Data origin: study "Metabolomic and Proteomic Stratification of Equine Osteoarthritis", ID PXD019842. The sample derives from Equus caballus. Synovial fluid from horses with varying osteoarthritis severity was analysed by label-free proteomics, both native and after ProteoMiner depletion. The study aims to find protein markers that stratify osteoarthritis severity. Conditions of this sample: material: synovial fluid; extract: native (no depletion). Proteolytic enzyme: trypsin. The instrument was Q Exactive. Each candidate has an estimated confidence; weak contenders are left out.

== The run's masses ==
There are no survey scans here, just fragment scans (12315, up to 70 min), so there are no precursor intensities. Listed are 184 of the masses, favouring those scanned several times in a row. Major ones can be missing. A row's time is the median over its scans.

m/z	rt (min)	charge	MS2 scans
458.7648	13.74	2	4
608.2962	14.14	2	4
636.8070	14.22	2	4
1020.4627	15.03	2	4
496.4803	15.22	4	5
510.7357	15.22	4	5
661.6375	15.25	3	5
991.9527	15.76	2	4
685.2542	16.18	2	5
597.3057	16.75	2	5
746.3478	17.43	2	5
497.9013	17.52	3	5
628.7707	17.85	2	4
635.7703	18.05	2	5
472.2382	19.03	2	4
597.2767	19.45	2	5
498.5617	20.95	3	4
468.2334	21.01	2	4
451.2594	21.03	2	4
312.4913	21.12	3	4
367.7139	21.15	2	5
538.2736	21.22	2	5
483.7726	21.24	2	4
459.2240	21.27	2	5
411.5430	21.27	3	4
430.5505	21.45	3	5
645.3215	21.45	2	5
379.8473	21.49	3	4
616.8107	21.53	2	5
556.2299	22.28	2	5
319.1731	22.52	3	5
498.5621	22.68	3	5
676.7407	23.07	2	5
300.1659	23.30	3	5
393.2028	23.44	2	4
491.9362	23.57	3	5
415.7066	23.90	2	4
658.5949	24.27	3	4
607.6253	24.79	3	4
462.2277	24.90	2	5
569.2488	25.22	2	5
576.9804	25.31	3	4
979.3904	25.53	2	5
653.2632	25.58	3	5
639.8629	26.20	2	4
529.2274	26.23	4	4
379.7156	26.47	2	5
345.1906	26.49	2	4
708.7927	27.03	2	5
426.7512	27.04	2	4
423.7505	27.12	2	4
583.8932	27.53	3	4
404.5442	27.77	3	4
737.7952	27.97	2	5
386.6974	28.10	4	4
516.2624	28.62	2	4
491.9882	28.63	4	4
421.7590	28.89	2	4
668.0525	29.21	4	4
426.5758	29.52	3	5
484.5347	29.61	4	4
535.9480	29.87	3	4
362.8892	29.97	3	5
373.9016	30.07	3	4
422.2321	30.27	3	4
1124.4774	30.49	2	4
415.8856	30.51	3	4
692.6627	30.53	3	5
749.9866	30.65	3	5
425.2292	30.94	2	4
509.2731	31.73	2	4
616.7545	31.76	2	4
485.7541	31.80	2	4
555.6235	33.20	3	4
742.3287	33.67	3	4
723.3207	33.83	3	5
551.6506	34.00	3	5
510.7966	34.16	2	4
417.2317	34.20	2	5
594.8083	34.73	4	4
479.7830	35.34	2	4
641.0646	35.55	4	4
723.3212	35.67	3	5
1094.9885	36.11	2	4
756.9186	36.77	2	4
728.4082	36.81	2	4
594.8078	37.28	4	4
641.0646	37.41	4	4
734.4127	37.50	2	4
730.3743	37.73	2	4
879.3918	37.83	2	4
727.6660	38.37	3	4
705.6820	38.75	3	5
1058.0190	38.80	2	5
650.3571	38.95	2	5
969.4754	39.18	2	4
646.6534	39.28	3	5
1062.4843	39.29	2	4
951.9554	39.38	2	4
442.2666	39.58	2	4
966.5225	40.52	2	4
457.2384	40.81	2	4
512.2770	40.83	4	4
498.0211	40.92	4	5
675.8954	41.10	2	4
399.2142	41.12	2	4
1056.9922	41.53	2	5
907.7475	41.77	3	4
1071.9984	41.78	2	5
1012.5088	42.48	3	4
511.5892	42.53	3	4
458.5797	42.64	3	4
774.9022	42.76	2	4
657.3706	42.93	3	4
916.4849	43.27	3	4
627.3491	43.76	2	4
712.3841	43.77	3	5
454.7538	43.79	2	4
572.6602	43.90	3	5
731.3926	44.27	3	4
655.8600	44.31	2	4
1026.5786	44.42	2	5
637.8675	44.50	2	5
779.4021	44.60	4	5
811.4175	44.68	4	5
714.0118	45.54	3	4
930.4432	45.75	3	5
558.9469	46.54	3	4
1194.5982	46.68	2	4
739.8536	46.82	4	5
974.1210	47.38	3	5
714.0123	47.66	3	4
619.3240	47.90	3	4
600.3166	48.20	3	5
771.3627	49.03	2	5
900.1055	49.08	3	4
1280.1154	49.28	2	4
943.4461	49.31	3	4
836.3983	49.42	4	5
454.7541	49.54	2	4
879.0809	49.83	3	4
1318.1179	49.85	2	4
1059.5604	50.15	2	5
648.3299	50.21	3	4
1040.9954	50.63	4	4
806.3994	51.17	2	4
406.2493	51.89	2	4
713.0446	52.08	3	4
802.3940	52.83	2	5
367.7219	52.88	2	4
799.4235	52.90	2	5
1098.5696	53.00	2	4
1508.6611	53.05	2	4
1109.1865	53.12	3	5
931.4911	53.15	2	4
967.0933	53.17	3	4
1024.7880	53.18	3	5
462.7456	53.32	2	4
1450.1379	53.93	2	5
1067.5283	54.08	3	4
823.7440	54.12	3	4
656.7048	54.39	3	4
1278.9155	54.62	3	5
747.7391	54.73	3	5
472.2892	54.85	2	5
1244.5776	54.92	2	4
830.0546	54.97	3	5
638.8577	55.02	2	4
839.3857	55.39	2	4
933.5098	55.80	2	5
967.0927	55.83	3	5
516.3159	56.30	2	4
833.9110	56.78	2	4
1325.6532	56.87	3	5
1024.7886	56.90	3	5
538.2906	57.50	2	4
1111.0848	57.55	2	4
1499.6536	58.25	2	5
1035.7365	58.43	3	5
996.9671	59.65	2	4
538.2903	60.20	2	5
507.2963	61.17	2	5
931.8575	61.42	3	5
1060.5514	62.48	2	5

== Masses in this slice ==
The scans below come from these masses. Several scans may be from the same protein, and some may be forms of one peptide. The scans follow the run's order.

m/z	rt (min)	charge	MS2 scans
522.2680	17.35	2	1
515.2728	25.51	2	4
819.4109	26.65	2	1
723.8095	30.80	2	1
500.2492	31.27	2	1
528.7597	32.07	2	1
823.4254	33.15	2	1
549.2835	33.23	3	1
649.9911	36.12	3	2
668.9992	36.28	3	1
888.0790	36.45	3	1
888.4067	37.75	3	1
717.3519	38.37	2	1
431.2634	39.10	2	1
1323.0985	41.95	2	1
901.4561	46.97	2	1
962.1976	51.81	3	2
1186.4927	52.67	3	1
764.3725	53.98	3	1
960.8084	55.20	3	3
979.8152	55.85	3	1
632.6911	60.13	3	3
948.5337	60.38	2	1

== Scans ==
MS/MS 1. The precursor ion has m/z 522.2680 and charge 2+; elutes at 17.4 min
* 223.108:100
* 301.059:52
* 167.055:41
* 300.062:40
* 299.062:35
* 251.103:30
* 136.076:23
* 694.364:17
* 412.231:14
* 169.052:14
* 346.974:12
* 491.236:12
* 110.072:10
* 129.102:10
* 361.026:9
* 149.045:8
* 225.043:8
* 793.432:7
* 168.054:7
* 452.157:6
Best hit: SYVGPQHAGK
ID confidence: moderate, 80%
Next best: anything else [very weak, 20%]
From: Alpha-1-B glycoprotein (A1BG, F6VJR6), if the peptide is right
Fragment ions: [(110.07, "immonium H"), (129.10, "y1-H2O"), (136.08, "immonium Y"), (223.11, "a2"), (251.10, "b2"), (412.23, "y4"), (491.24, "internal PQHAG"), (694.36, "y7"), (793.43, "y8")]

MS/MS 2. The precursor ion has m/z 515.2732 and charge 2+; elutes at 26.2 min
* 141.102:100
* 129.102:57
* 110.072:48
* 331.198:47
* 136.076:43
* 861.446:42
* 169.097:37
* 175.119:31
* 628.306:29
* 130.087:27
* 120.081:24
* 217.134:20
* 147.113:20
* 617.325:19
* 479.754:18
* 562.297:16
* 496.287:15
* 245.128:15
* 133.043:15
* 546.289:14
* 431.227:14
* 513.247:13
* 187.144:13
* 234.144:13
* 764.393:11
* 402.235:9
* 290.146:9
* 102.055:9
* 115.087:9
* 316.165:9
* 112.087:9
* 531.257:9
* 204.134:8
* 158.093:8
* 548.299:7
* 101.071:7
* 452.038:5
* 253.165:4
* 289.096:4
Best hit: APPFAGSAPSK
ID confidence: very strong, 99%
Next best: n/a
From: Alpha-1-B glycoprotein (A1BG, F6VJR6)
Fragment ions: [(120.08, "immonium F"), (129.10, "y1-H2O"), (130.09, "y1-NH3"), (141.10, "a2"), (147.11, "y1"), (169.10, "b2"), (217.13, "internal PF-CO"), (234.14, "y2"), (245.13, "internal PF"), (316.17, "internal PFA"), (331.20, "y3"), (402.24, "y4"), (431.23, "y9^2"), (479.75, "y10^2"), (531.26, "internal PFAGSA"), (546.29, "y6"), (617.33, "y7"), (628.31, "b7"), (764.39, "y8"), (861.45, "y9")]

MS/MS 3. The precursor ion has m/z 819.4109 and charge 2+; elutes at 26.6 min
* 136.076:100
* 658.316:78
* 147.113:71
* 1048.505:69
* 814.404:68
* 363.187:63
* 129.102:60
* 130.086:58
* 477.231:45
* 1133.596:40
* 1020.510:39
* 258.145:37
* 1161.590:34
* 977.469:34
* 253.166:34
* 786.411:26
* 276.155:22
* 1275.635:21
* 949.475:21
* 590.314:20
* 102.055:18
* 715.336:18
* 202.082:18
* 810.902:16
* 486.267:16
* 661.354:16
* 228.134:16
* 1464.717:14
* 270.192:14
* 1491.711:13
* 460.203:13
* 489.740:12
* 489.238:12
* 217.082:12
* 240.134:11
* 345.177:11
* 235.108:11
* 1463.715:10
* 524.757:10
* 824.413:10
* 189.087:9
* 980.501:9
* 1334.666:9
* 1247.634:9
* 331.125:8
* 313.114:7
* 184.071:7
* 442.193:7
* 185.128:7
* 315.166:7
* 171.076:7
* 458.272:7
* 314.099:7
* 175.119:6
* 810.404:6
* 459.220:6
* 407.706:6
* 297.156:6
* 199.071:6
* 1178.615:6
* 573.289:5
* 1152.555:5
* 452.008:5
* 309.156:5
Best hit: LRSEGDGVYALNSEK
ID confidence: very strong, 99%
Next best: n/a
From: Haptoglobin (LOC100067869, F6XWM5)
Fragment ions: [(102.06, "immonium E"), (129.10, "y1-H2O"), (130.09, "y1-NH3"), (136.08, "immonium Y"), (147.11, "y1"), (184.07, "internal NS-H2O"), (185.13, "internal AL"), (189.09, "internal SE-CO"), (199.07, "internal SE-H2O"), (202.08, "internal NS"), (217.08, "internal SE"), (228.13, "internal LN"), (235.11, "internal YA"), (253.17, "b2-NH3"), (258.15, "y2-H2O"), (270.19, "b2"), (276.16, "y2"), (297.16, "internal LNS-H2O"), (313.11, "internal NSE-H2O"), (315.17, "internal LNS"), (331.13, "internal NSE"), (345.18, "y3-H2O"), (363.19, "y3"), (407.71, "b8^2"), (458.27, "a4"), (459.22, "y4-H2O"), (460.20, "y4-NH3"), (477.23, "y4"), (486.27, "b4"), (489.24, "b9^2"), (489.74, "b9^2 13C"), (524.76, "b10^2"), (573.29, "y5-NH3"), (590.31, "y5"), (658.32, "b6"), (661.35, "y6"), (715.34, "b7"), (786.41, "a8"), (810.40, "precursor-H2O^2"), (810.90, "precursor-NH3^2"), (814.40, "b8"), (824.41, "y7"), (949.48, "a9"), (977.47, "b9"), (980.50, "y9"), (1020.51, "a10"), (1048.51, "b10"), (1133.60, "a11"), (1152.56, "y11"), (1161.59, "b11"), (1247.63, "a12"), (1275.64, "b12"), (1463.72, "a14"), (1464.72, "a14 13C"), (1491.71, "b14")]

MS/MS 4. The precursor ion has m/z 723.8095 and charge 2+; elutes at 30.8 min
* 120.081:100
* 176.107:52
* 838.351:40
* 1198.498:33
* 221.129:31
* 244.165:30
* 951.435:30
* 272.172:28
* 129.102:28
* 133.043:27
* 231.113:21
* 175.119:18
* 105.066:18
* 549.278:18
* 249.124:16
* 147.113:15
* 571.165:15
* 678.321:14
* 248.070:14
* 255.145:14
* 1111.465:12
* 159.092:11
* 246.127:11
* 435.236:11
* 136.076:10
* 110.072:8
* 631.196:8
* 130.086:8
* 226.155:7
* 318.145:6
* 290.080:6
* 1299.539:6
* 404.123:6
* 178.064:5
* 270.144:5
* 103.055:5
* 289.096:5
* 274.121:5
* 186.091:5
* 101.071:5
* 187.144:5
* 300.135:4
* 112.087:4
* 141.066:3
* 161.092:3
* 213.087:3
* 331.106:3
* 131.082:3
Best hit: FTSC[Carbamidomethyl]LC[Carbamidomethyl]ENYPR
ID confidence: very strong, 99%
Next best: n/a
From: Prolactin-inducible protein homolog (PIP, F6V6R7)
Fragment ions: [(112.09, "immonium R-NH3"), (120.08, "immonium F"), (133.04, "immonium C(cam)"), (136.08, "immonium Y"), (175.12, "y1"), (221.13, "a2"), (231.11, "b2-H2O"), (246.13, "internal C[Carbamidomethyl]L-CO"), (248.07, "internal SC[Carbamidomethyl]"), (249.12, "b2"), (255.15, "y2-NH3"), (272.17, "y2"), (274.12, "internal C[Carbamidomethyl]L"), (290.08, "internal C[Carbamidomethyl]E"), (318.15, "b3-H2O"), (404.12, "internal C[Carbamidomethyl]EN"), (435.24, "y3"), (549.28, "y4"), (678.32, "y5"), (838.35, "y6"), (951.44, "y7"), (1111.47, "y8"), (1198.50, "y9"), (1299.54, "y10")]

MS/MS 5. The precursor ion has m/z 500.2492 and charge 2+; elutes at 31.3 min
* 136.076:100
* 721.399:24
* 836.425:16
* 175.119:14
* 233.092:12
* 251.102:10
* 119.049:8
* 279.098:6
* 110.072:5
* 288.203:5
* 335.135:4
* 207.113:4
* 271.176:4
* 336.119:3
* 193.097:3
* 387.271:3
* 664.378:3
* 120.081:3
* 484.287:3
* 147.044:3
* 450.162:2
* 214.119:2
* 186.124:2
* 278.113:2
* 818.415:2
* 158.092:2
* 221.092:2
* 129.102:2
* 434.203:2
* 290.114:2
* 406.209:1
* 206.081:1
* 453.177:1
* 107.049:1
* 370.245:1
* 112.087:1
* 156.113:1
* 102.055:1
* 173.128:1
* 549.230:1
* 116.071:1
Best hit: YDGYNVLR
ID confidence: very strong, 99%
Next best: n/a
From: Lipocalin/cytosolic fatty-acid binding domain-containing protein (LOC100053601, A0A5F5PQP7)
Fragment ions: [(112.09, "immonium R-NH3"), (136.08, "immonium Y"), (158.09, "y1-NH3"), (175.12, "y1"), (186.12, "internal NV-CO"), (193.10, "internal GY-CO"), (214.12, "internal NV"), (221.09, "internal GY"), (251.10, "a2"), (271.18, "y2-NH3"), (278.11, "internal YN"), (279.10, "b2"), (288.20, "y2"), (335.14, "internal GYN"), (336.12, "b3"), (370.25, "y3-NH3"), (387.27, "y3"), (434.20, "internal GYNV"), (450.16, "internal DGYN"), (484.29, "y4-NH3"), (664.38, "y5"), (721.40, "y6"), (818.42, "y7-H2O"), (836.43, "y7")]

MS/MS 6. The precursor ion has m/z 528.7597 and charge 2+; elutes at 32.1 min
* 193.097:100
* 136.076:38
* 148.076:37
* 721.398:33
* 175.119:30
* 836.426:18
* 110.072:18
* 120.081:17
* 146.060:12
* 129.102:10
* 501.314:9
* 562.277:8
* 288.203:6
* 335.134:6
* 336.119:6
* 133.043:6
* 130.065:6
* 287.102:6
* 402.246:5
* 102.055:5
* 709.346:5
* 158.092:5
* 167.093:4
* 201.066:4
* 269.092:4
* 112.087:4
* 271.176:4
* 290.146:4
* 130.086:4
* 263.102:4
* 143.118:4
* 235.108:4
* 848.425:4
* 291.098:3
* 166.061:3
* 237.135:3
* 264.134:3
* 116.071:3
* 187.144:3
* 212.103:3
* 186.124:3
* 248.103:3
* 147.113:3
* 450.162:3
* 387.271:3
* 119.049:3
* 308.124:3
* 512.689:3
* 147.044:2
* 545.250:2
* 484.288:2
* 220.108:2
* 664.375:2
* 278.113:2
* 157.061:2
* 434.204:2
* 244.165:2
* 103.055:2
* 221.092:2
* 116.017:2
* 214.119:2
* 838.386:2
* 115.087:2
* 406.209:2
Compared with scan 5, this peptide measures about 57.02 Da heavier. Shared peaks include scan 5's y1, y2, y3, y5, y6 and y7. Moved by the same mass: scan 5's b2 to 336.12.
Best hit: [Carbamidomethyl]-YDGYNVLR
ID confidence: strong, 90%
Next best: n/a
From: Lipocalin/cytosolic fatty-acid binding domain-containing protein (LOC100053601, A0A5F5PQP7)
Fragment ions: [(112.09, "immonium R-NH3"), (136.08, "immonium Y"), (158.09, "y1-NH3"), (175.12, "y1"), (186.12, "internal NV-CO"), (193.10, "a1"), (214.12, "internal NV"), (221.09, "b1"), (271.18, "y2-NH3"), (278.11, "internal YN"), (288.20, "y2"), (308.12, "a2"), (335.13, "internal GYN"), (336.12, "b2"), (387.27, "y3"), (434.20, "internal GYNV"), (450.16, "internal DGYN"), (484.29, "y4-NH3"), (501.31, "y4"), (664.38, "y5"), (721.40, "y6"), (836.43, "y7")]

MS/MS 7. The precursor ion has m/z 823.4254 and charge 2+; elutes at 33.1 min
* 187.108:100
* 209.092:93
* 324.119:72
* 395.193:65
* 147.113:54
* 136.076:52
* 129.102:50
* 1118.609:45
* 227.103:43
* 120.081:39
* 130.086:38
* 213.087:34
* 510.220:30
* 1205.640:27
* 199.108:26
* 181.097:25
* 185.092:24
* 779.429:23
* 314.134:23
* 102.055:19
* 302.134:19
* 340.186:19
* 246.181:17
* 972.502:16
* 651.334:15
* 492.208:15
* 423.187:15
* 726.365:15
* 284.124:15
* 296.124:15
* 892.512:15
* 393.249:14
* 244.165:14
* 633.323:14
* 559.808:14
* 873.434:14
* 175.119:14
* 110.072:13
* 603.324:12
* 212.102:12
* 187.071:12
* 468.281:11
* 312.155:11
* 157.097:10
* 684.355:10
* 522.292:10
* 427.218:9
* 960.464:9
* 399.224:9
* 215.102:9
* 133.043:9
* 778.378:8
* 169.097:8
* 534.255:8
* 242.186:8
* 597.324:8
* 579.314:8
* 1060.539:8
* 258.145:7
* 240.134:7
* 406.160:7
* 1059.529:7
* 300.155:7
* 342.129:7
Best hit: EPDVSPEIKEEFVK
ID confidence: strong, 90%
Next best: n/a
From: Lipocalin/cytosolic fatty-acid binding domain-containing protein (LOC100053601, A0A5F5PQP7)
Fragment ions: [(102.06, "a1"), (120.08, "immonium F"), (129.10, "y1-H2O"), (130.09, "y1-NH3"), (147.11, "y1"), (157.10, "internal SP-CO"), (169.10, "internal VS-H2O"), (185.09, "internal SP"), (187.11, "internal VS"), (199.11, "a2"), (209.09, "b2-H2O"), (213.09, "internal PD"), (215.10, "internal DV"), (227.10, "b2"), (240.13, "internal KE-H2O"), (242.19, "internal IK"), (246.18, "y2"), (258.15, "internal KE"), (284.12, "internal DVS-H2O"), (302.13, "internal DVS"), (312.16, "internal PDV"), (314.13, "a3"), (324.12, "b3-H2O"), (340.19, "internal PEI"), (342.13, "b3"), (393.25, "y3"), (406.16, "internal EEF"), (423.19, "b4-H2O"), (427.22, "internal SPEI"), (468.28, "internal PEIK"), (510.22, "b5-H2O"), (522.29, "y4"), (534.26, "internal KEEF"), (559.81, "y9^2"), (597.32, "internal PEIKE"), (603.32, "y10^2"), (633.32, "y5-H2O"), (651.33, "y5"), (726.37, "internal PEIKEE"), (779.43, "y6"), (892.51, "y7"), (1118.61, "y9"), (1205.64, "y10")]

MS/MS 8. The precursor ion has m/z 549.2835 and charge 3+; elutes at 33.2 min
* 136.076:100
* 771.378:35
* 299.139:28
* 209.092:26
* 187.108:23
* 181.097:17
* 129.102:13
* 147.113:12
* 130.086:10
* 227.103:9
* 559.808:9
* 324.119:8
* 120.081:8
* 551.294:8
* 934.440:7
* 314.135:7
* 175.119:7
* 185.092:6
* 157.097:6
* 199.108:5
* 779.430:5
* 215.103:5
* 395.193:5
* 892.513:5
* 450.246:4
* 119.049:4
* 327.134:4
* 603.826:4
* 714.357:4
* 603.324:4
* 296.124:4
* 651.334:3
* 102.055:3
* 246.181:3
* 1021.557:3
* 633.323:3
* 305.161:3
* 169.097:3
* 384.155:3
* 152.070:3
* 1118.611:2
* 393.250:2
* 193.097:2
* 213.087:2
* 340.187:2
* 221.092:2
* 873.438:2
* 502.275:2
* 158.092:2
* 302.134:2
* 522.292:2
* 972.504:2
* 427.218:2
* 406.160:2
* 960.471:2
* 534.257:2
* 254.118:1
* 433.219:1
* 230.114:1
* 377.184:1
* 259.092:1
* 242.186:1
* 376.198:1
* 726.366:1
Same neutral mass as scan 7, at another charge and at about the same time. Recurring here: that scan's y3, y4, y5, y6, y7, y9, y9^2 and y10^2.
Best hit: EPDVSPEIKEEFVK
ID confidence: very strong, 99%
Next best: n/a
From: Lipocalin/cytosolic fatty-acid binding domain-containing protein (LOC100053601, A0A5F5PQP7)
Fragment ions: [(102.06, "a1"), (120.08, "immonium F"), (129.10, "y1-H2O"), (130.09, "y1-NH3"), (147.11, "y1"), (199.11, "a2"), (209.09, "b2-H2O"), (227.10, "b2"), (246.18, "y2"), (302.13, "internal DVS"), (314.14, "a3"), (324.12, "b3-H2O"), (340.19, "internal PEI"), (393.25, "y3"), (406.16, "internal EEF"), (427.22, "internal SPEI"), (502.28, "y8-H2O^2"), (522.29, "y4"), (534.26, "internal KEEF"), (551.29, "y9-NH3^2"), (559.81, "y9^2"), (603.32, "y10^2"), (603.83, "y10^2 13C"), (633.32, "y5-H2O"), (651.33, "y5"), (726.37, "internal PEIKEE"), (779.43, "y6"), (892.51, "y7"), (1021.56, "y8"), (1118.61, "y9")]
Further peaks fit a co-eluting peptide: YYGYTGAFR/2 at m/z 549.26, with y1 175.12, b2 327.13, b3 384.16, y4 450.25, y6 714.36, y7 771.38, y8 934.44

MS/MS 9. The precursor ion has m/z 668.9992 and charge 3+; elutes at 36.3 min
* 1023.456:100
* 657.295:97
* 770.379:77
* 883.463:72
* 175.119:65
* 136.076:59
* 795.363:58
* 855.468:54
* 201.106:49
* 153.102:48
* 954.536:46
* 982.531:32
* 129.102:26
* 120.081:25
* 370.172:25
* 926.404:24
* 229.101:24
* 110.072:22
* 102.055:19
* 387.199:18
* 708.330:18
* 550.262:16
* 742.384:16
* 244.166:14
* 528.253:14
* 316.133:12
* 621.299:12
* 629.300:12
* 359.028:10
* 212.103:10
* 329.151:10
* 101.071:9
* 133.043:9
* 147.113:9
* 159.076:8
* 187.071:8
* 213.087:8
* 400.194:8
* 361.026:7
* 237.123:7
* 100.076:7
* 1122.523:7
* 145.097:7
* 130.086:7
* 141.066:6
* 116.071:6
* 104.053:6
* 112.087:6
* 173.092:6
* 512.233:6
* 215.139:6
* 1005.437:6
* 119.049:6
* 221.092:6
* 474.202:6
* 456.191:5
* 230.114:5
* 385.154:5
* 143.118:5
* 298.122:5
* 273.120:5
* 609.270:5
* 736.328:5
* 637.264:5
Best hit: [Carbamidomethyl]-RGEQELLVPMSSAYPDR
ID confidence: weak, 60%
Next best: RGE[Carbamidomethyl]QELLVPMSSAYPDR [very weak, 10%]; anything else [very weak, 30%]
From: Alpha-1-B glycoprotein (A1BG, F6VJR6), if the peptide is right
Fragment ions for the leading candidate: [(101.07, "immonium Q"), (102.06, "immonium E"), (104.05, "immonium M"), (112.09, "immonium R-NH3"), (136.08, "immonium Y"), (141.07, "internal SA-H2O"), (159.08, "internal SA"), (175.12, "y1"), (187.07, "internal GE"), (201.11, "internal PM-CO"), (213.09, "internal PD"), (229.10, "internal PM"), (273.12, "y2-NH3"), (298.12, "internal PMS-H2O"), (316.13, "internal PMS"), (329.15, "b5^2"), (370.17, "y3-NH3"), (387.20, "y3"), (400.19, "b3"), (474.20, "internal PMSSA"), (512.23, "y9^2"), (528.25, "b4"), (550.26, "y4"), (621.30, "y5"), (629.30, "a5"), (637.26, "internal PMSSAY"), (657.30, "b5"), (708.33, "y6"), (742.38, "a6"), (770.38, "b6"), (795.36, "y7"), (855.47, "a7"), (883.46, "b7"), (926.40, "y8"), (954.54, "a8"), (982.53, "b8"), (1005.44, "y9-H2O"), (1023.46, "y9"), (1122.52, "y10")]

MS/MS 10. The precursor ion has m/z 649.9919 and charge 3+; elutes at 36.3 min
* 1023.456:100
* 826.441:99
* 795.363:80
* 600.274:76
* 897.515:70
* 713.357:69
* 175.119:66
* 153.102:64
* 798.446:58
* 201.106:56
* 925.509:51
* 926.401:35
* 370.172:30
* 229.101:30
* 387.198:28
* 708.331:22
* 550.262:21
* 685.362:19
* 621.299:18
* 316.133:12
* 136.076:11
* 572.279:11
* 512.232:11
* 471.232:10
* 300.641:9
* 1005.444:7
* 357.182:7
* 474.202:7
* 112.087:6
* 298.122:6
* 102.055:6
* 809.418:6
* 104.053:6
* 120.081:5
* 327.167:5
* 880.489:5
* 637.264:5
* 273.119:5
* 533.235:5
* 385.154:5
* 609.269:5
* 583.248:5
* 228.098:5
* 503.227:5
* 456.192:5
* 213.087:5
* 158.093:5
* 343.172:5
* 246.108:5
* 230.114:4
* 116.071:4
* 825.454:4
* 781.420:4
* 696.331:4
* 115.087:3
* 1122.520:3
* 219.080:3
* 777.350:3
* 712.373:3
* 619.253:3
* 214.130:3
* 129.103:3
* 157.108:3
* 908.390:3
Best hit: RGEQELLVPMSSAYPDR
ID confidence: very strong, 99%
Next best: n/a
From: Alpha-1-B glycoprotein (A1BG, F6VJR6)
Fragment ions: [(102.06, "immonium E"), (104.05, "immonium M"), (112.09, "immonium R-NH3"), (136.08, "immonium Y"), (157.11, "y1-H2O"), (158.09, "y1-NH3"), (175.12, "y1"), (201.11, "internal PM-CO"), (213.09, "internal PD"), (214.13, "b2"), (219.08, "internal MS"), (228.10, "internal SSA-H2O"), (229.10, "internal PM"), (246.11, "internal SSA"), (273.12, "y2-NH3"), (298.12, "internal PMS-H2O"), (300.64, "b5^2"), (316.13, "internal PMS"), (343.17, "b3"), (357.18, "b6^2"), (370.17, "y3-NH3"), (387.20, "y3"), (471.23, "b4"), (474.20, "internal PMSSA"), (503.23, "y9-H2O^2"), (512.23, "y9^2"), (533.24, "y4-NH3"), (550.26, "y4"), (572.28, "a5"), (583.25, "b5-NH3"), (600.27, "b5"), (621.30, "y5"), (637.26, "internal PMSSAY"), (685.36, "a6"), (696.33, "b6-NH3"), (708.33, "y6"), (713.36, "b6"), (777.35, "y7-H2O"), (795.36, "y7"), (798.45, "a7"), (809.42, "b7-NH3"), (826.44, "b7"), (897.52, "a8"), (908.39, "y8-H2O"), (925.51, "b8"), (926.40, "y8"), (1005.44, "y9-H2O"), (1023.46, "y9"), (1122.52, "y10")]

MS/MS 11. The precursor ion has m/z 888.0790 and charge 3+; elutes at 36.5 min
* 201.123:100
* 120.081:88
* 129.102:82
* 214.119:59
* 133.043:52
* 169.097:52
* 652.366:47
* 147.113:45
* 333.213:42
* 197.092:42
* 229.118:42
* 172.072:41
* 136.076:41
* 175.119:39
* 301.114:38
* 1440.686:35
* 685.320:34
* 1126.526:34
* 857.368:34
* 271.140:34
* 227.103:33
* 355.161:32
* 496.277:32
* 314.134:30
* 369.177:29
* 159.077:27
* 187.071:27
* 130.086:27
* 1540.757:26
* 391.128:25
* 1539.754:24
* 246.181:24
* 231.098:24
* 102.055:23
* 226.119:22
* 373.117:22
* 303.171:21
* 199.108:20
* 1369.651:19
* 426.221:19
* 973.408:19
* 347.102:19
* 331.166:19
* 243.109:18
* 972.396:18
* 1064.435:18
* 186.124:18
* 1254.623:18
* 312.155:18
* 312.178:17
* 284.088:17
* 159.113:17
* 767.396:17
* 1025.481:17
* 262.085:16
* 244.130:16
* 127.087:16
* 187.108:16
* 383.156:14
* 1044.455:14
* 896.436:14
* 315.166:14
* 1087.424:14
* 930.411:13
Best hit: VNGEC[Carbamidomethyl]TEFSVVADKTEEDGVYSVK
ID confidence: very strong, 99%
Next best: n/a
From: Lipocalin/cytosolic fatty-acid binding domain-containing protein (LOC100053601, A0A5F5PQP7)
Fragment ions: [(102.06, "immonium E"), (120.08, "immonium F"), (129.10, "y1-H2O"), (130.09, "y1-NH3"), (133.04, "immonium C(cam)"), (136.08, "immonium Y"), (147.11, "y1"), (186.12, "a2"), (197.09, "b2-NH3"), (214.12, "b2"), (246.18, "y2"), (271.14, "b3"), (301.11, "internal NGE"), (315.17, "internal ADK"), (333.21, "y3"), (347.10, "internal GEC[Carbamidomethyl]"), (373.12, "internal EC[Carbamidomethyl]T-H2O"), (383.16, "b4-NH3"), (391.13, "internal EC[Carbamidomethyl]T"), (496.28, "y4"), (652.37, "y6"), (767.40, "y7"), (896.44, "y8"), (1025.48, "y9"), (1126.53, "y10"), (1254.62, "y11"), (1369.65, "y12"), (1440.69, "y13"), (1539.75, "y14"), (1540.76, "y14 13C")]
Further peaks fit a co-eluting peptide: DLTGFPESLNQNEEDDGDC[Carbamidomethyl]VNHR/3 at m/z 887.71, with y1 175.12, b2 229.12, y2 312.18, y3 426.22, y5 685.32, y7 857.37, y8 972.40, y9 1087.42

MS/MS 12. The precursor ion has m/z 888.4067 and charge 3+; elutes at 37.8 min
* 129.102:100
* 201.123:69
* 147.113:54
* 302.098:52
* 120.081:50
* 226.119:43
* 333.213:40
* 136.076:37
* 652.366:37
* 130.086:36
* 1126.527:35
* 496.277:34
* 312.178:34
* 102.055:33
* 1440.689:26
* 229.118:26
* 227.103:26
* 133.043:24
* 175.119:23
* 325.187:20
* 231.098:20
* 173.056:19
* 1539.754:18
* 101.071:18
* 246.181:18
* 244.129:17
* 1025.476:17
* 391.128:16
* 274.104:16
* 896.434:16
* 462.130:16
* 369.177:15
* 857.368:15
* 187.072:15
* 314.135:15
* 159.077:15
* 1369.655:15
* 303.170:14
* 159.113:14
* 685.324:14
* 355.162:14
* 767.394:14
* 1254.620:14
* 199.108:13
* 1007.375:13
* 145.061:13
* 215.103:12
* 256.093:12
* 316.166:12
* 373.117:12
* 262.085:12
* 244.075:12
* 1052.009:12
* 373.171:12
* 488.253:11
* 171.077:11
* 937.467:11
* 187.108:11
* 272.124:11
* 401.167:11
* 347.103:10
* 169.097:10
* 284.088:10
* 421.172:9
Relative to scan 11, this peptide measures about 0.98 Da heavier. Shared peaks include that scan's y7, y8, y9, y10, y11, y12, y13 and y14. Shifted by that mass: that scan's b2 to 215.10, b3 to 272.12.
Best hit: VN[Deamidated]GEC[Carbamidomethyl]TEFSVVADKTEEDGVYSVK
ID confidence: very strong, 98%
Next best: n/a
From: Lipocalin/cytosolic fatty-acid binding domain-containing protein (LOC100053601, A0A5F5PQP7)
Fragment ions: [(102.06, "immonium E"), (120.08, "immonium F"), (129.10, "y1-H2O"), (130.09, "y1-NH3"), (133.04, "immonium C(cam)"), (136.08, "immonium Y"), (147.11, "y1"), (187.11, "a2"), (215.10, "b2"), (244.13, "a3"), (246.18, "y2"), (272.12, "b3"), (284.09, "internal N[Deamidated]GE-H2O"), (302.10, "internal N[Deamidated]GE"), (333.21, "y3"), (347.10, "internal GEC[Carbamidomethyl]"), (373.12, "internal EC[Carbamidomethyl]T-H2O"), (373.17, "a4"), (391.13, "internal EC[Carbamidomethyl]T"), (401.17, "b4"), (462.13, "internal N[Deamidated]GEC[Carbamidomethyl]"), (496.28, "y4"), (652.37, "y6"), (685.32, "y12^2"), (767.39, "y7"), (896.43, "y8"), (1007.38, "b9-H2O"), (1025.48, "y9"), (1052.01, "y19^2"), (1126.53, "y10"), (1254.62, "y11"), (1369.66, "y12"), (1440.69, "y13"), (1539.75, "y14")]

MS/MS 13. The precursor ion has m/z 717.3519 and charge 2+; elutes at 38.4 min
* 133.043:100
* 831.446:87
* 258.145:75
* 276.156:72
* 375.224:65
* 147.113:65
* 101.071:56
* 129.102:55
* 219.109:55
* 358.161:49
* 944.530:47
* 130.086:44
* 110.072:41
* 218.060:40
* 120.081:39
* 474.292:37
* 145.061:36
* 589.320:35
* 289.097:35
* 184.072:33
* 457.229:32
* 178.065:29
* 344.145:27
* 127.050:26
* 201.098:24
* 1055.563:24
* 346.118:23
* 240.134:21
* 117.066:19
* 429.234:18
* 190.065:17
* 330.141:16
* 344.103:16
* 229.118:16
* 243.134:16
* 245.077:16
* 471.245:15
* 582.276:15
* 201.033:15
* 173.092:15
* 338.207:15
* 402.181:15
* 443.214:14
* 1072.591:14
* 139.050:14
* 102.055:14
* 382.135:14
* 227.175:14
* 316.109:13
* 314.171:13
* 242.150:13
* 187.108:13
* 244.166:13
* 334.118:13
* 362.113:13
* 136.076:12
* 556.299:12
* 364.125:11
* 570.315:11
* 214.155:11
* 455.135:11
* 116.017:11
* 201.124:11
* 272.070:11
Best hit: GSGC[Carbamidomethyl]QLLEDVVEK
ID confidence: very strong, 99%
Next best: n/a
From: Secretoglobin family 2A member 2 (F6RVI6)
Fragment ions: [(101.07, "immonium Q"), (102.06, "immonium E"), (117.07, "a2"), (127.05, "b2-H2O"), (129.10, "y1-H2O"), (130.09, "y1-NH3"), (133.04, "immonium C(cam)"), (145.06, "b2"), (147.11, "y1"), (184.07, "b3-H2O"), (258.15, "y2-H2O"), (276.16, "y2"), (314.17, "internal DVV"), (334.12, "a4"), (344.10, "b4-H2O"), (344.15, "internal EDV"), (346.12, "internal GC[Carbamidomethyl]Q"), (358.16, "internal LED"), (362.11, "b4"), (375.22, "y3"), (402.18, "internal C[Carbamidomethyl]QL"), (443.21, "internal EDVV"), (457.23, "internal LEDV"), (471.25, "internal LLED"), (474.29, "y4"), (589.32, "y5"), (831.45, "y7"), (944.53, "y8"), (1055.56, "y9-NH3"), (1072.59, "y9")]

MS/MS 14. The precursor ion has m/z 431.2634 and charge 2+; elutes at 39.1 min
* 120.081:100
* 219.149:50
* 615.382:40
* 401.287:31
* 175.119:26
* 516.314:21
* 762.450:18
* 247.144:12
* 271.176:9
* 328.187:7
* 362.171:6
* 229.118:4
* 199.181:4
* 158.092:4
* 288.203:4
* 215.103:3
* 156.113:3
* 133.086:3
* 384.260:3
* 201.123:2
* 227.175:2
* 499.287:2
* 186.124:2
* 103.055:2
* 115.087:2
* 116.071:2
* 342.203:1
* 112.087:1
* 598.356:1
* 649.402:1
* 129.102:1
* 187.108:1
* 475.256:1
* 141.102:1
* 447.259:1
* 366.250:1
Best hit: VFVDLIR
ID confidence: very strong, 99%
Next best: n/a
From: Lipocalin/cytosolic fatty-acid binding domain-containing protein (LOC100053601, A0A5F5PQP7)
Fragment ions: [(112.09, "immonium R-NH3"), (120.08, "immonium F"), (158.09, "y1-NH3"), (175.12, "y1"), (187.11, "internal VD-CO"), (199.18, "internal LI-CO"), (201.12, "internal DL-CO"), (215.10, "internal VD"), (219.15, "a2"), (227.18, "internal LI"), (229.12, "internal DL"), (247.14, "b2"), (271.18, "y2-NH3"), (288.20, "y2"), (328.19, "internal VDL"), (342.20, "internal DLI"), (362.17, "internal FVD"), (384.26, "y3-NH3"), (401.29, "y3"), (475.26, "internal FVDL"), (499.29, "y4-NH3"), (516.31, "y4"), (598.36, "y5-NH3"), (615.38, "y5"), (762.45, "y6")]

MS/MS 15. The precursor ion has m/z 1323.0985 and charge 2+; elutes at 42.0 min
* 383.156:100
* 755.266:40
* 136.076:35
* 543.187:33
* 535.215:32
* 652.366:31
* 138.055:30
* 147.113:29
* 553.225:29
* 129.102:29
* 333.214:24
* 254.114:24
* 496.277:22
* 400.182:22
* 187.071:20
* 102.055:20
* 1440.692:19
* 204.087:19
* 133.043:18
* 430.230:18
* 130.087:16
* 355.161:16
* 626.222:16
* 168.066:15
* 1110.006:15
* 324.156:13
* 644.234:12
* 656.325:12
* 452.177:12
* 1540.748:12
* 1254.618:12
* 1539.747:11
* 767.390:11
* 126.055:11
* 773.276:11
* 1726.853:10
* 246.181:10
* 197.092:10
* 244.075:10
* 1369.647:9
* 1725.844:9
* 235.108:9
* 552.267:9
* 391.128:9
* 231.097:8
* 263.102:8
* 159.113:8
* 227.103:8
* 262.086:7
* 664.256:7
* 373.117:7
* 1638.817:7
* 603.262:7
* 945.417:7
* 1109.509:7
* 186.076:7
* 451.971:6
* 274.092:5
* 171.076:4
Compared with scan 11, this peptide measures about 17.03 Da lighter. Shared peaks include scan 11's y3, y4, y6, y7, y11, y12, y13 and y14. Shifted by that mass: scan 11's b2 to 197.09, b3 to 254.11.
Best hit: VN[Ammonia-loss]GEC[Carbamidomethyl]TEFSVVADKTEEDGVYSVK
ID confidence: moderate, 75%
Next best: anything else [very weak, 25%]
From: Lipocalin/cytosolic fatty-acid binding domain-containing protein (LOC100053601, A0A5F5PQP7), if the peptide is right
Fragment ions: [(102.06, "immonium E"), (129.10, "y1-H2O"), (130.09, "y1-NH3"), (133.04, "immonium C(cam)"), (136.08, "immonium Y"), (147.11, "y1"), (187.07, "internal GE"), (197.09, "b2"), (231.10, "internal TE"), (235.11, "internal FS"), (244.08, "internal C[Carbamidomethyl]T-H2O"), (246.18, "y2"), (254.11, "b3"), (262.09, "internal C[Carbamidomethyl]T"), (333.21, "y3"), (355.16, "a4"), (373.12, "internal EC[Carbamidomethyl]T-H2O"), (383.16, "b4"), (391.13, "internal EC[Carbamidomethyl]T"), (496.28, "y4"), (543.19, "b5"), (626.22, "b6-H2O"), (644.23, "b6"), (652.37, "y6"), (755.27, "b7-H2O"), (767.39, "y7"), (773.28, "b7"), (1109.51, "y10-NH3"), (1254.62, "y11"), (1369.65, "y12"), (1440.69, "y13"), (1539.75, "y14"), (1540.75, "y14 13C"), (1638.82, "y15"), (1725.84, "y16"), (1726.85, "y16 13C")]

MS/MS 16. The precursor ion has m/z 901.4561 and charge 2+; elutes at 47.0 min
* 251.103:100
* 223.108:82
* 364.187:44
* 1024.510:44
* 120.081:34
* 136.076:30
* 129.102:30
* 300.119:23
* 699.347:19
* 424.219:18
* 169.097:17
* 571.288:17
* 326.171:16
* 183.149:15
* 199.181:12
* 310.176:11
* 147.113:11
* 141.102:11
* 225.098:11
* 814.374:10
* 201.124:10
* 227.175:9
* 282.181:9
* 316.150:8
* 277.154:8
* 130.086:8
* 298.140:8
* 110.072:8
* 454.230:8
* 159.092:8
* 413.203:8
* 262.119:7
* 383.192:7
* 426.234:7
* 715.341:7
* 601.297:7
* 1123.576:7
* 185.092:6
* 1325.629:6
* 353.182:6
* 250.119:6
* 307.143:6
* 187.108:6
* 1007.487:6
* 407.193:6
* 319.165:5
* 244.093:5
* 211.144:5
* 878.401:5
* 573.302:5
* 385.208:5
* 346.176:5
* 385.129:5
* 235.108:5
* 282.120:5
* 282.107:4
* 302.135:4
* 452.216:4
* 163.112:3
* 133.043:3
Best hit: SYLLSDVPIDGAFNYK
ID confidence: very strong, 99%
Next best: n/a
From: Prolactin-inducible protein homolog (PIP, F6V6R7)
Fragment ions: [(120.08, "immonium F"), (129.10, "y1-H2O"), (130.09, "y1-NH3"), (136.08, "immonium Y"), (147.11, "y1"), (183.15, "internal PI-CO"), (199.18, "internal LL-CO"), (201.12, "internal LS"), (211.14, "internal PI"), (223.11, "a2"), (227.18, "internal LL"), (244.09, "internal DGA"), (251.10, "b2"), (262.12, "internal FN"), (277.15, "internal YL"), (298.14, "internal LSD-H2O"), (302.14, "internal SDV"), (310.18, "y2"), (316.15, "internal LSD"), (326.17, "internal PID"), (346.18, "b3-H2O"), (364.19, "b3"), (383.19, "internal PIDG"), (407.19, "y3-NH3"), (424.22, "y3"), (454.23, "internal PIDGA"), (571.29, "y4"), (601.30, "internal PIDGAF"), (699.35, "y6"), (814.37, "y7"), (1007.49, "y9-NH3"), (1024.51, "y9"), (1123.58, "y10"), (1325.63, "y12")]

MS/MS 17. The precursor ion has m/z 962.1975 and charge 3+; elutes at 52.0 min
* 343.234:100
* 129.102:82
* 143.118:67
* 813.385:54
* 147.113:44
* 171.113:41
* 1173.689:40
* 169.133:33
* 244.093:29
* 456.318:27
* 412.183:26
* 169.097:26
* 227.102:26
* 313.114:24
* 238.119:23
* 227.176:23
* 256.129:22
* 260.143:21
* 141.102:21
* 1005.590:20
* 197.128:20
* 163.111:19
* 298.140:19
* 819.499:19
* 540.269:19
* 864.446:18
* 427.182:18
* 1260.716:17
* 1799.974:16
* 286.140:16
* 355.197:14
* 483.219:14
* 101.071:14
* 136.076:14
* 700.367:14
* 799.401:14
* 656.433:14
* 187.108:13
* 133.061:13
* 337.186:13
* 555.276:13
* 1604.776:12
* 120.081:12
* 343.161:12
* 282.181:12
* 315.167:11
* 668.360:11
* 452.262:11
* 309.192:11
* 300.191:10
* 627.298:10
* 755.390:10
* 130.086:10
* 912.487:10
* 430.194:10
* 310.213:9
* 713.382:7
Best hit: AVDQSVLLMKPEAELSPASVYSLLPVK
ID confidence: strong, 90%
Next best: n/a
From: Alpha-2-macroglobulin (A2M, F6RI47)
Fragment ions: [(101.07, "immonium Q"), (129.10, "y1-H2O"), (130.09, "y1-NH3"), (136.08, "immonium Y"), (143.12, "a2"), (147.11, "y1"), (171.11, "b2"), (238.12, "internal SPA-H2O"), (256.13, "internal SPA"), (282.18, "internal SVL-H2O"), (286.14, "b3"), (298.14, "internal PEA"), (300.19, "internal SVL"), (310.21, "internal LPV"), (315.17, "internal QSV"), (337.19, "internal KPE-H2O"), (343.16, "internal VDQ"), (343.23, "y3"), (355.20, "internal KPE"), (427.18, "internal PEAE"), (430.19, "internal VDQS"), (456.32, "y4"), (483.22, "b5-H2O"), (540.27, "internal PEAEL"), (627.30, "internal PEAELS"), (656.43, "y6"), (713.38, "b7"), (819.50, "y7"), (1005.59, "y9"), (1173.69, "y11"), (1260.72, "y12"), (1799.97, "y17")]

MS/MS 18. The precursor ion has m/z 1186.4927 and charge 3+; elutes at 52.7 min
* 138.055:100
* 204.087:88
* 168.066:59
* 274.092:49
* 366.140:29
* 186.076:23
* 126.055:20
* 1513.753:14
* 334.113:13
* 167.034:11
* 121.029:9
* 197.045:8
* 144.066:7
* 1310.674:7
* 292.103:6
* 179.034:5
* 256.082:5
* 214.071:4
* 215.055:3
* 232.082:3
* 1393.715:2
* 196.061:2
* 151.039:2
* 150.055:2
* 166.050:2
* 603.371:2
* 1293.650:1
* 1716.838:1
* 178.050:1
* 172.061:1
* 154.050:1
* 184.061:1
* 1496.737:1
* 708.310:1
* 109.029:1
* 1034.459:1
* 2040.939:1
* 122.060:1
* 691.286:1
Best hit: unknown

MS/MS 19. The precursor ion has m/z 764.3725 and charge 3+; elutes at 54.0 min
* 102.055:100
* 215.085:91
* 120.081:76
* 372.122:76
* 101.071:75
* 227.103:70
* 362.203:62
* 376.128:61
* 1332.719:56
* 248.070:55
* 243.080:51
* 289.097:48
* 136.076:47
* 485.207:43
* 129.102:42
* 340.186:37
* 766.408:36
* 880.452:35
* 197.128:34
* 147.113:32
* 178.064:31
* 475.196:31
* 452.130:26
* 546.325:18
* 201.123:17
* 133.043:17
Best hit: C[Pyro-carbamidomethyl]VEISC[Carbamidomethyl]QVPEILNGYAISQK
ID confidence: weak, 40%
Next best: anything else [weak, 60%]
From: Complement factor H (CFH, F7E3H8), if the peptide is right
Fragment ions: [(101.07, "immonium Q"), (102.06, "immonium E"), (129.10, "y1-H2O"), (133.04, "immonium C(cam)"), (136.08, "immonium Y"), (147.11, "y1"), (197.13, "internal VP"), (201.12, "internal IS"), (215.09, "a2"), (227.10, "internal PE"), (243.08, "b2"), (248.07, "internal SC[Carbamidomethyl]"), (289.10, "internal C[Carbamidomethyl]Q"), (340.19, "internal PEI"), (362.20, "y3"), (372.12, "b3"), (376.13, "internal SC[Carbamidomethyl]Q"), (475.20, "internal SC[Carbamidomethyl]QV"), (485.21, "b4"), (546.33, "y5"), (766.41, "y7"), (880.45, "y8"), (1332.72, "y12")]

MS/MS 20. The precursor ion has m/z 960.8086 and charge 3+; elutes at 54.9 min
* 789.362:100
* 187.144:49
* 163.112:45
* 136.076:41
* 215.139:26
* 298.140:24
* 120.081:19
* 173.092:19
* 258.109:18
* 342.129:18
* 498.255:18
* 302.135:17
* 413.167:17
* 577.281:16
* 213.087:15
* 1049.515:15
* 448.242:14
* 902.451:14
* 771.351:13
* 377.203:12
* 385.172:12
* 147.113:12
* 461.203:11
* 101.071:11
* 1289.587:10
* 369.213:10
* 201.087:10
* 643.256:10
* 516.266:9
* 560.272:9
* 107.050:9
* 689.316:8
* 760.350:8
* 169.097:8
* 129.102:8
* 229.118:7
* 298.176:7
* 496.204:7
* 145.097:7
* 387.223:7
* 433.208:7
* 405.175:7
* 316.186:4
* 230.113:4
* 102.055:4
Best hit: TITAELSPAEYVEAVQEFIPDEATEK
ID confidence: strong, 90%
Next best: n/a
From: Secretoglobin family 2A member 2 (F6RVI6)
Fragment ions: [(101.07, "immonium Q"), (102.06, "immonium E"), (120.08, "immonium F"), (129.10, "y1-H2O"), (136.08, "immonium Y"), (145.10, "internal TA-CO"), (147.11, "y1"), (169.10, "internal PA"), (173.09, "internal TA"), (187.14, "a2"), (201.09, "internal AE"), (213.09, "internal PD"), (215.14, "b2"), (229.12, "internal VE"), (230.11, "internal QE-CO"), (258.11, "internal QE"), (298.14, "internal PAE"), (298.18, "b3-H2O"), (302.14, "internal TAE"), (316.19, "b3"), (342.13, "internal PDE"), (369.21, "b4-H2O"), (377.20, "y3"), (385.17, "internal SPAE"), (387.22, "b4"), (405.18, "internal QEF"), (413.17, "internal PDEA"), (448.24, "y4"), (461.20, "internal PAEY"), (498.26, "b5-H2O"), (516.27, "b5"), (560.27, "internal PAEYV"), (577.28, "y5"), (643.26, "internal PDEATE"), (689.32, "internal PAEYVE"), (771.35, "y7-H2O"), (789.36, "y7"), (902.45, "y8"), (1049.52, "y9"), (1289.59, "y11-NH3")]

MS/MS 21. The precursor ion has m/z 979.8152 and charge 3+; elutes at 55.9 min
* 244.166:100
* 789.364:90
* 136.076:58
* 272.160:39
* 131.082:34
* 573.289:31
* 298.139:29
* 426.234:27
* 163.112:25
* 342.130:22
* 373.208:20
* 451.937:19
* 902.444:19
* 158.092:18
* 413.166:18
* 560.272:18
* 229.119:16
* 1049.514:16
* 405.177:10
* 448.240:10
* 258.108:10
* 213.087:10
Best hit: [Carbamidomethyl]-TITAELSPAEYVEAVQEFIPDEATEK
ID confidence: very weak, 35%
Next best: anything else [moderate, 65%]
From: Secretoglobin family 2A member 2 (F6RVI6), if the peptide is right
Fragment ions: [(131.08, "a1"), (136.08, "immonium Y"), (213.09, "internal PD"), (229.12, "internal VE"), (244.17, "a2"), (258.11, "internal QE"), (272.16, "b2"), (298.14, "internal PAE"), (342.13, "internal PDE"), (373.21, "b3"), (405.18, "internal QEF"), (413.17, "internal PDEA"), (426.23, "b4-H2O"), (448.24, "y4"), (560.27, "internal PAEYV"), (573.29, "b5"), (789.36, "y7"), (902.44, "y8"), (1049.51, "y9")]

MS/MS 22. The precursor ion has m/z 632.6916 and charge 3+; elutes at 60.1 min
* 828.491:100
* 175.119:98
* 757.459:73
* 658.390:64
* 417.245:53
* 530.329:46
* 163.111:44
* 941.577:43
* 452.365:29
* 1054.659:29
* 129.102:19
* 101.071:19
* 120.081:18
Best hit: GGTNINDAVLLAVQLLER
ID confidence: strong, 90%
Next best: n/a
From: Inter-alpha-trypsin inhibitor heavy chain 4 (ITIH4, A0A3Q2H3F6)
Fragment ions: [(101.07, "immonium Q"), (175.12, "y1"), (417.25, "y3"), (530.33, "y4"), (658.39, "y5"), (757.46, "y6"), (828.49, "y7"), (941.58, "y8"), (1054.66, "y9")]

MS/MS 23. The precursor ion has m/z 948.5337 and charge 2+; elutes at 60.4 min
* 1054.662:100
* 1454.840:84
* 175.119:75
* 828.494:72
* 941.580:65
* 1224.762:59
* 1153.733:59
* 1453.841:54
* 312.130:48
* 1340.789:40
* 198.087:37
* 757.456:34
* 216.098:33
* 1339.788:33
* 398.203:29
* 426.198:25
Same neutral mass as scan 22, in a different charge state and at about the same time. The peaks in common include that scan's y1, y6, y7, y8 and y9.
Best hit: GGTNINDAVLLAVQLLER
ID confidence: very strong, 99%
Next best: n/a
From: Inter-alpha-trypsin inhibitor heavy chain 4 (ITIH4, A0A3Q2H3F6)
Fragment ions: [(175.12, "y1"), (198.09, "b3-H2O"), (216.10, "b3"), (312.13, "b4-H2O"), (426.20, "b5-NH3"), (757.46, "y6"), (828.49, "y7"), (941.58, "y8"), (1054.66, "y9"), (1153.73, "y10"), (1224.76, "y11"), (1339.79, "y12"), (1340.79, "y12 13C"), (1453.84, "y13"), (1454.84, "y13 13C")]

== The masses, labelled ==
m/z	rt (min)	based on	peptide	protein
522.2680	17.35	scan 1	SYVGPQHAGK (uncertain)	A1BG, if the peptide is right
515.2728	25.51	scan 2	APPFAGSAPSK	A1BG
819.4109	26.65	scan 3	LRSEGDGVYALNSEK	Haptoglobin (F6XWM5)
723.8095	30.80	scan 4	FTSC[Carbamidomethyl]LC[Carbamidomethyl]ENYPR	PIP
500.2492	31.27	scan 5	YDGYNVLR	Lipocalin/cytosolic fatty-acid binding domain-containing protein (A0A5F5PQP7)
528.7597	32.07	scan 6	[Carbamidomethyl]-YDGYNVLR	Lipocalin/cytosolic fatty-acid binding domain-containing protein (A0A5F5PQP7)
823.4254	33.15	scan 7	EPDVSPEIKEEFVK	Lipocalin/cytosolic fatty-acid binding domain-containing protein (A0A5F5PQP7)
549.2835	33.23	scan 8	EPDVSPEIKEEFVK	Lipocalin/cytosolic fatty-acid binding domain-containing protein (A0A5F5PQP7)
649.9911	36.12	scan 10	RGEQELLVPMSSAYPDR	A1BG
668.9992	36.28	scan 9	[Carbamidomethyl]-RGEQELLVPMSSAYPDR (uncertain)	A1BG, if the peptide is right
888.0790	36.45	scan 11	VNGEC[Carbamidomethyl]TEFSVVADKTEEDGVYSVK	Lipocalin/cytosolic fatty-acid binding domain-containing protein (A0A5F5PQP7)
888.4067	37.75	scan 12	VN[Deamidated]GEC[Carbamidomethyl]TEFSVVADKTEEDGVYSVK	Lipocalin/cytosolic fatty-acid binding domain-containing protein (A0A5F5PQP7)
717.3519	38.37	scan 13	GSGC[Carbamidomethyl]QLLEDVVEK	Secretoglobin family 2A member 2 (F6RVI6)
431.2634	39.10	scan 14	VFVDLIR	Lipocalin/cytosolic fatty-acid binding domain-containing protein (A0A5F5PQP7)
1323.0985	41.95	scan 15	VN[Ammonia-loss]GEC[Carbamidomethyl]TEFSVVADKTEEDGVYSVK (uncertain)	Lipocalin/cytosolic fatty-acid binding domain-containing protein (A0A5F5PQP7), if the peptide is right
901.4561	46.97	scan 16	SYLLSDVPIDGAFNYK	PIP
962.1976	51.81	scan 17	AVDQSVLLMKPEAELSPASVYSLLPVK	A2M
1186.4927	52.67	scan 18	unknown	-
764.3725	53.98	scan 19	C[Pyro-carbamidomethyl]VEISC[Carbamidomethyl]QVPEILNGYAISQK (only a guess)	CFH, if the peptide is right
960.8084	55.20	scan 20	TITAELSPAEYVEAVQEFIPDEATEK	Secretoglobin family 2A member 2 (F6RVI6)
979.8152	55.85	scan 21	[Carbamidomethyl]-TITAELSPAEYVEAVQEFIPDEATEK (only a guess)	Secretoglobin family 2A member 2 (F6RVI6), if the peptide is right
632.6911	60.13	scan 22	GGTNINDAVLLAVQLLER	ITIH4
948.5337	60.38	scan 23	GGTNINDAVLLAVQLLER	ITIH4

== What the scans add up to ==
- Scans 2 and 10: 2 peptides of Alpha-1-B glycoprotein (A1BG, F6VJR6). These scans cover residues 248-264 and 390-400 of its 506 residues. Scans 1 and 9 may belong here too.
- Scans 4 and 16: 2 peptides of Prolactin-inducible protein homolog (PIP, F6V6R7). These scans cover residues 70-96 of its 146 residues.
- Scans 5, 6, 7, 8, 11, 12 and 14: 4 peptides of Lipocalin/cytosolic fatty-acid binding domain-containing protein (LOC100053601, A0A5F5PQP7). These scans cover residues 106-112, 127-158 and 190-203 of its 235 residues. Scan 15 may belong here too.
- Scans 13 and 20: 2 peptides of Secretoglobin family 2A member 2 (F6RVI6). These scans cover residues 59-97 of its 133 residues. Scan 21 may belong here too.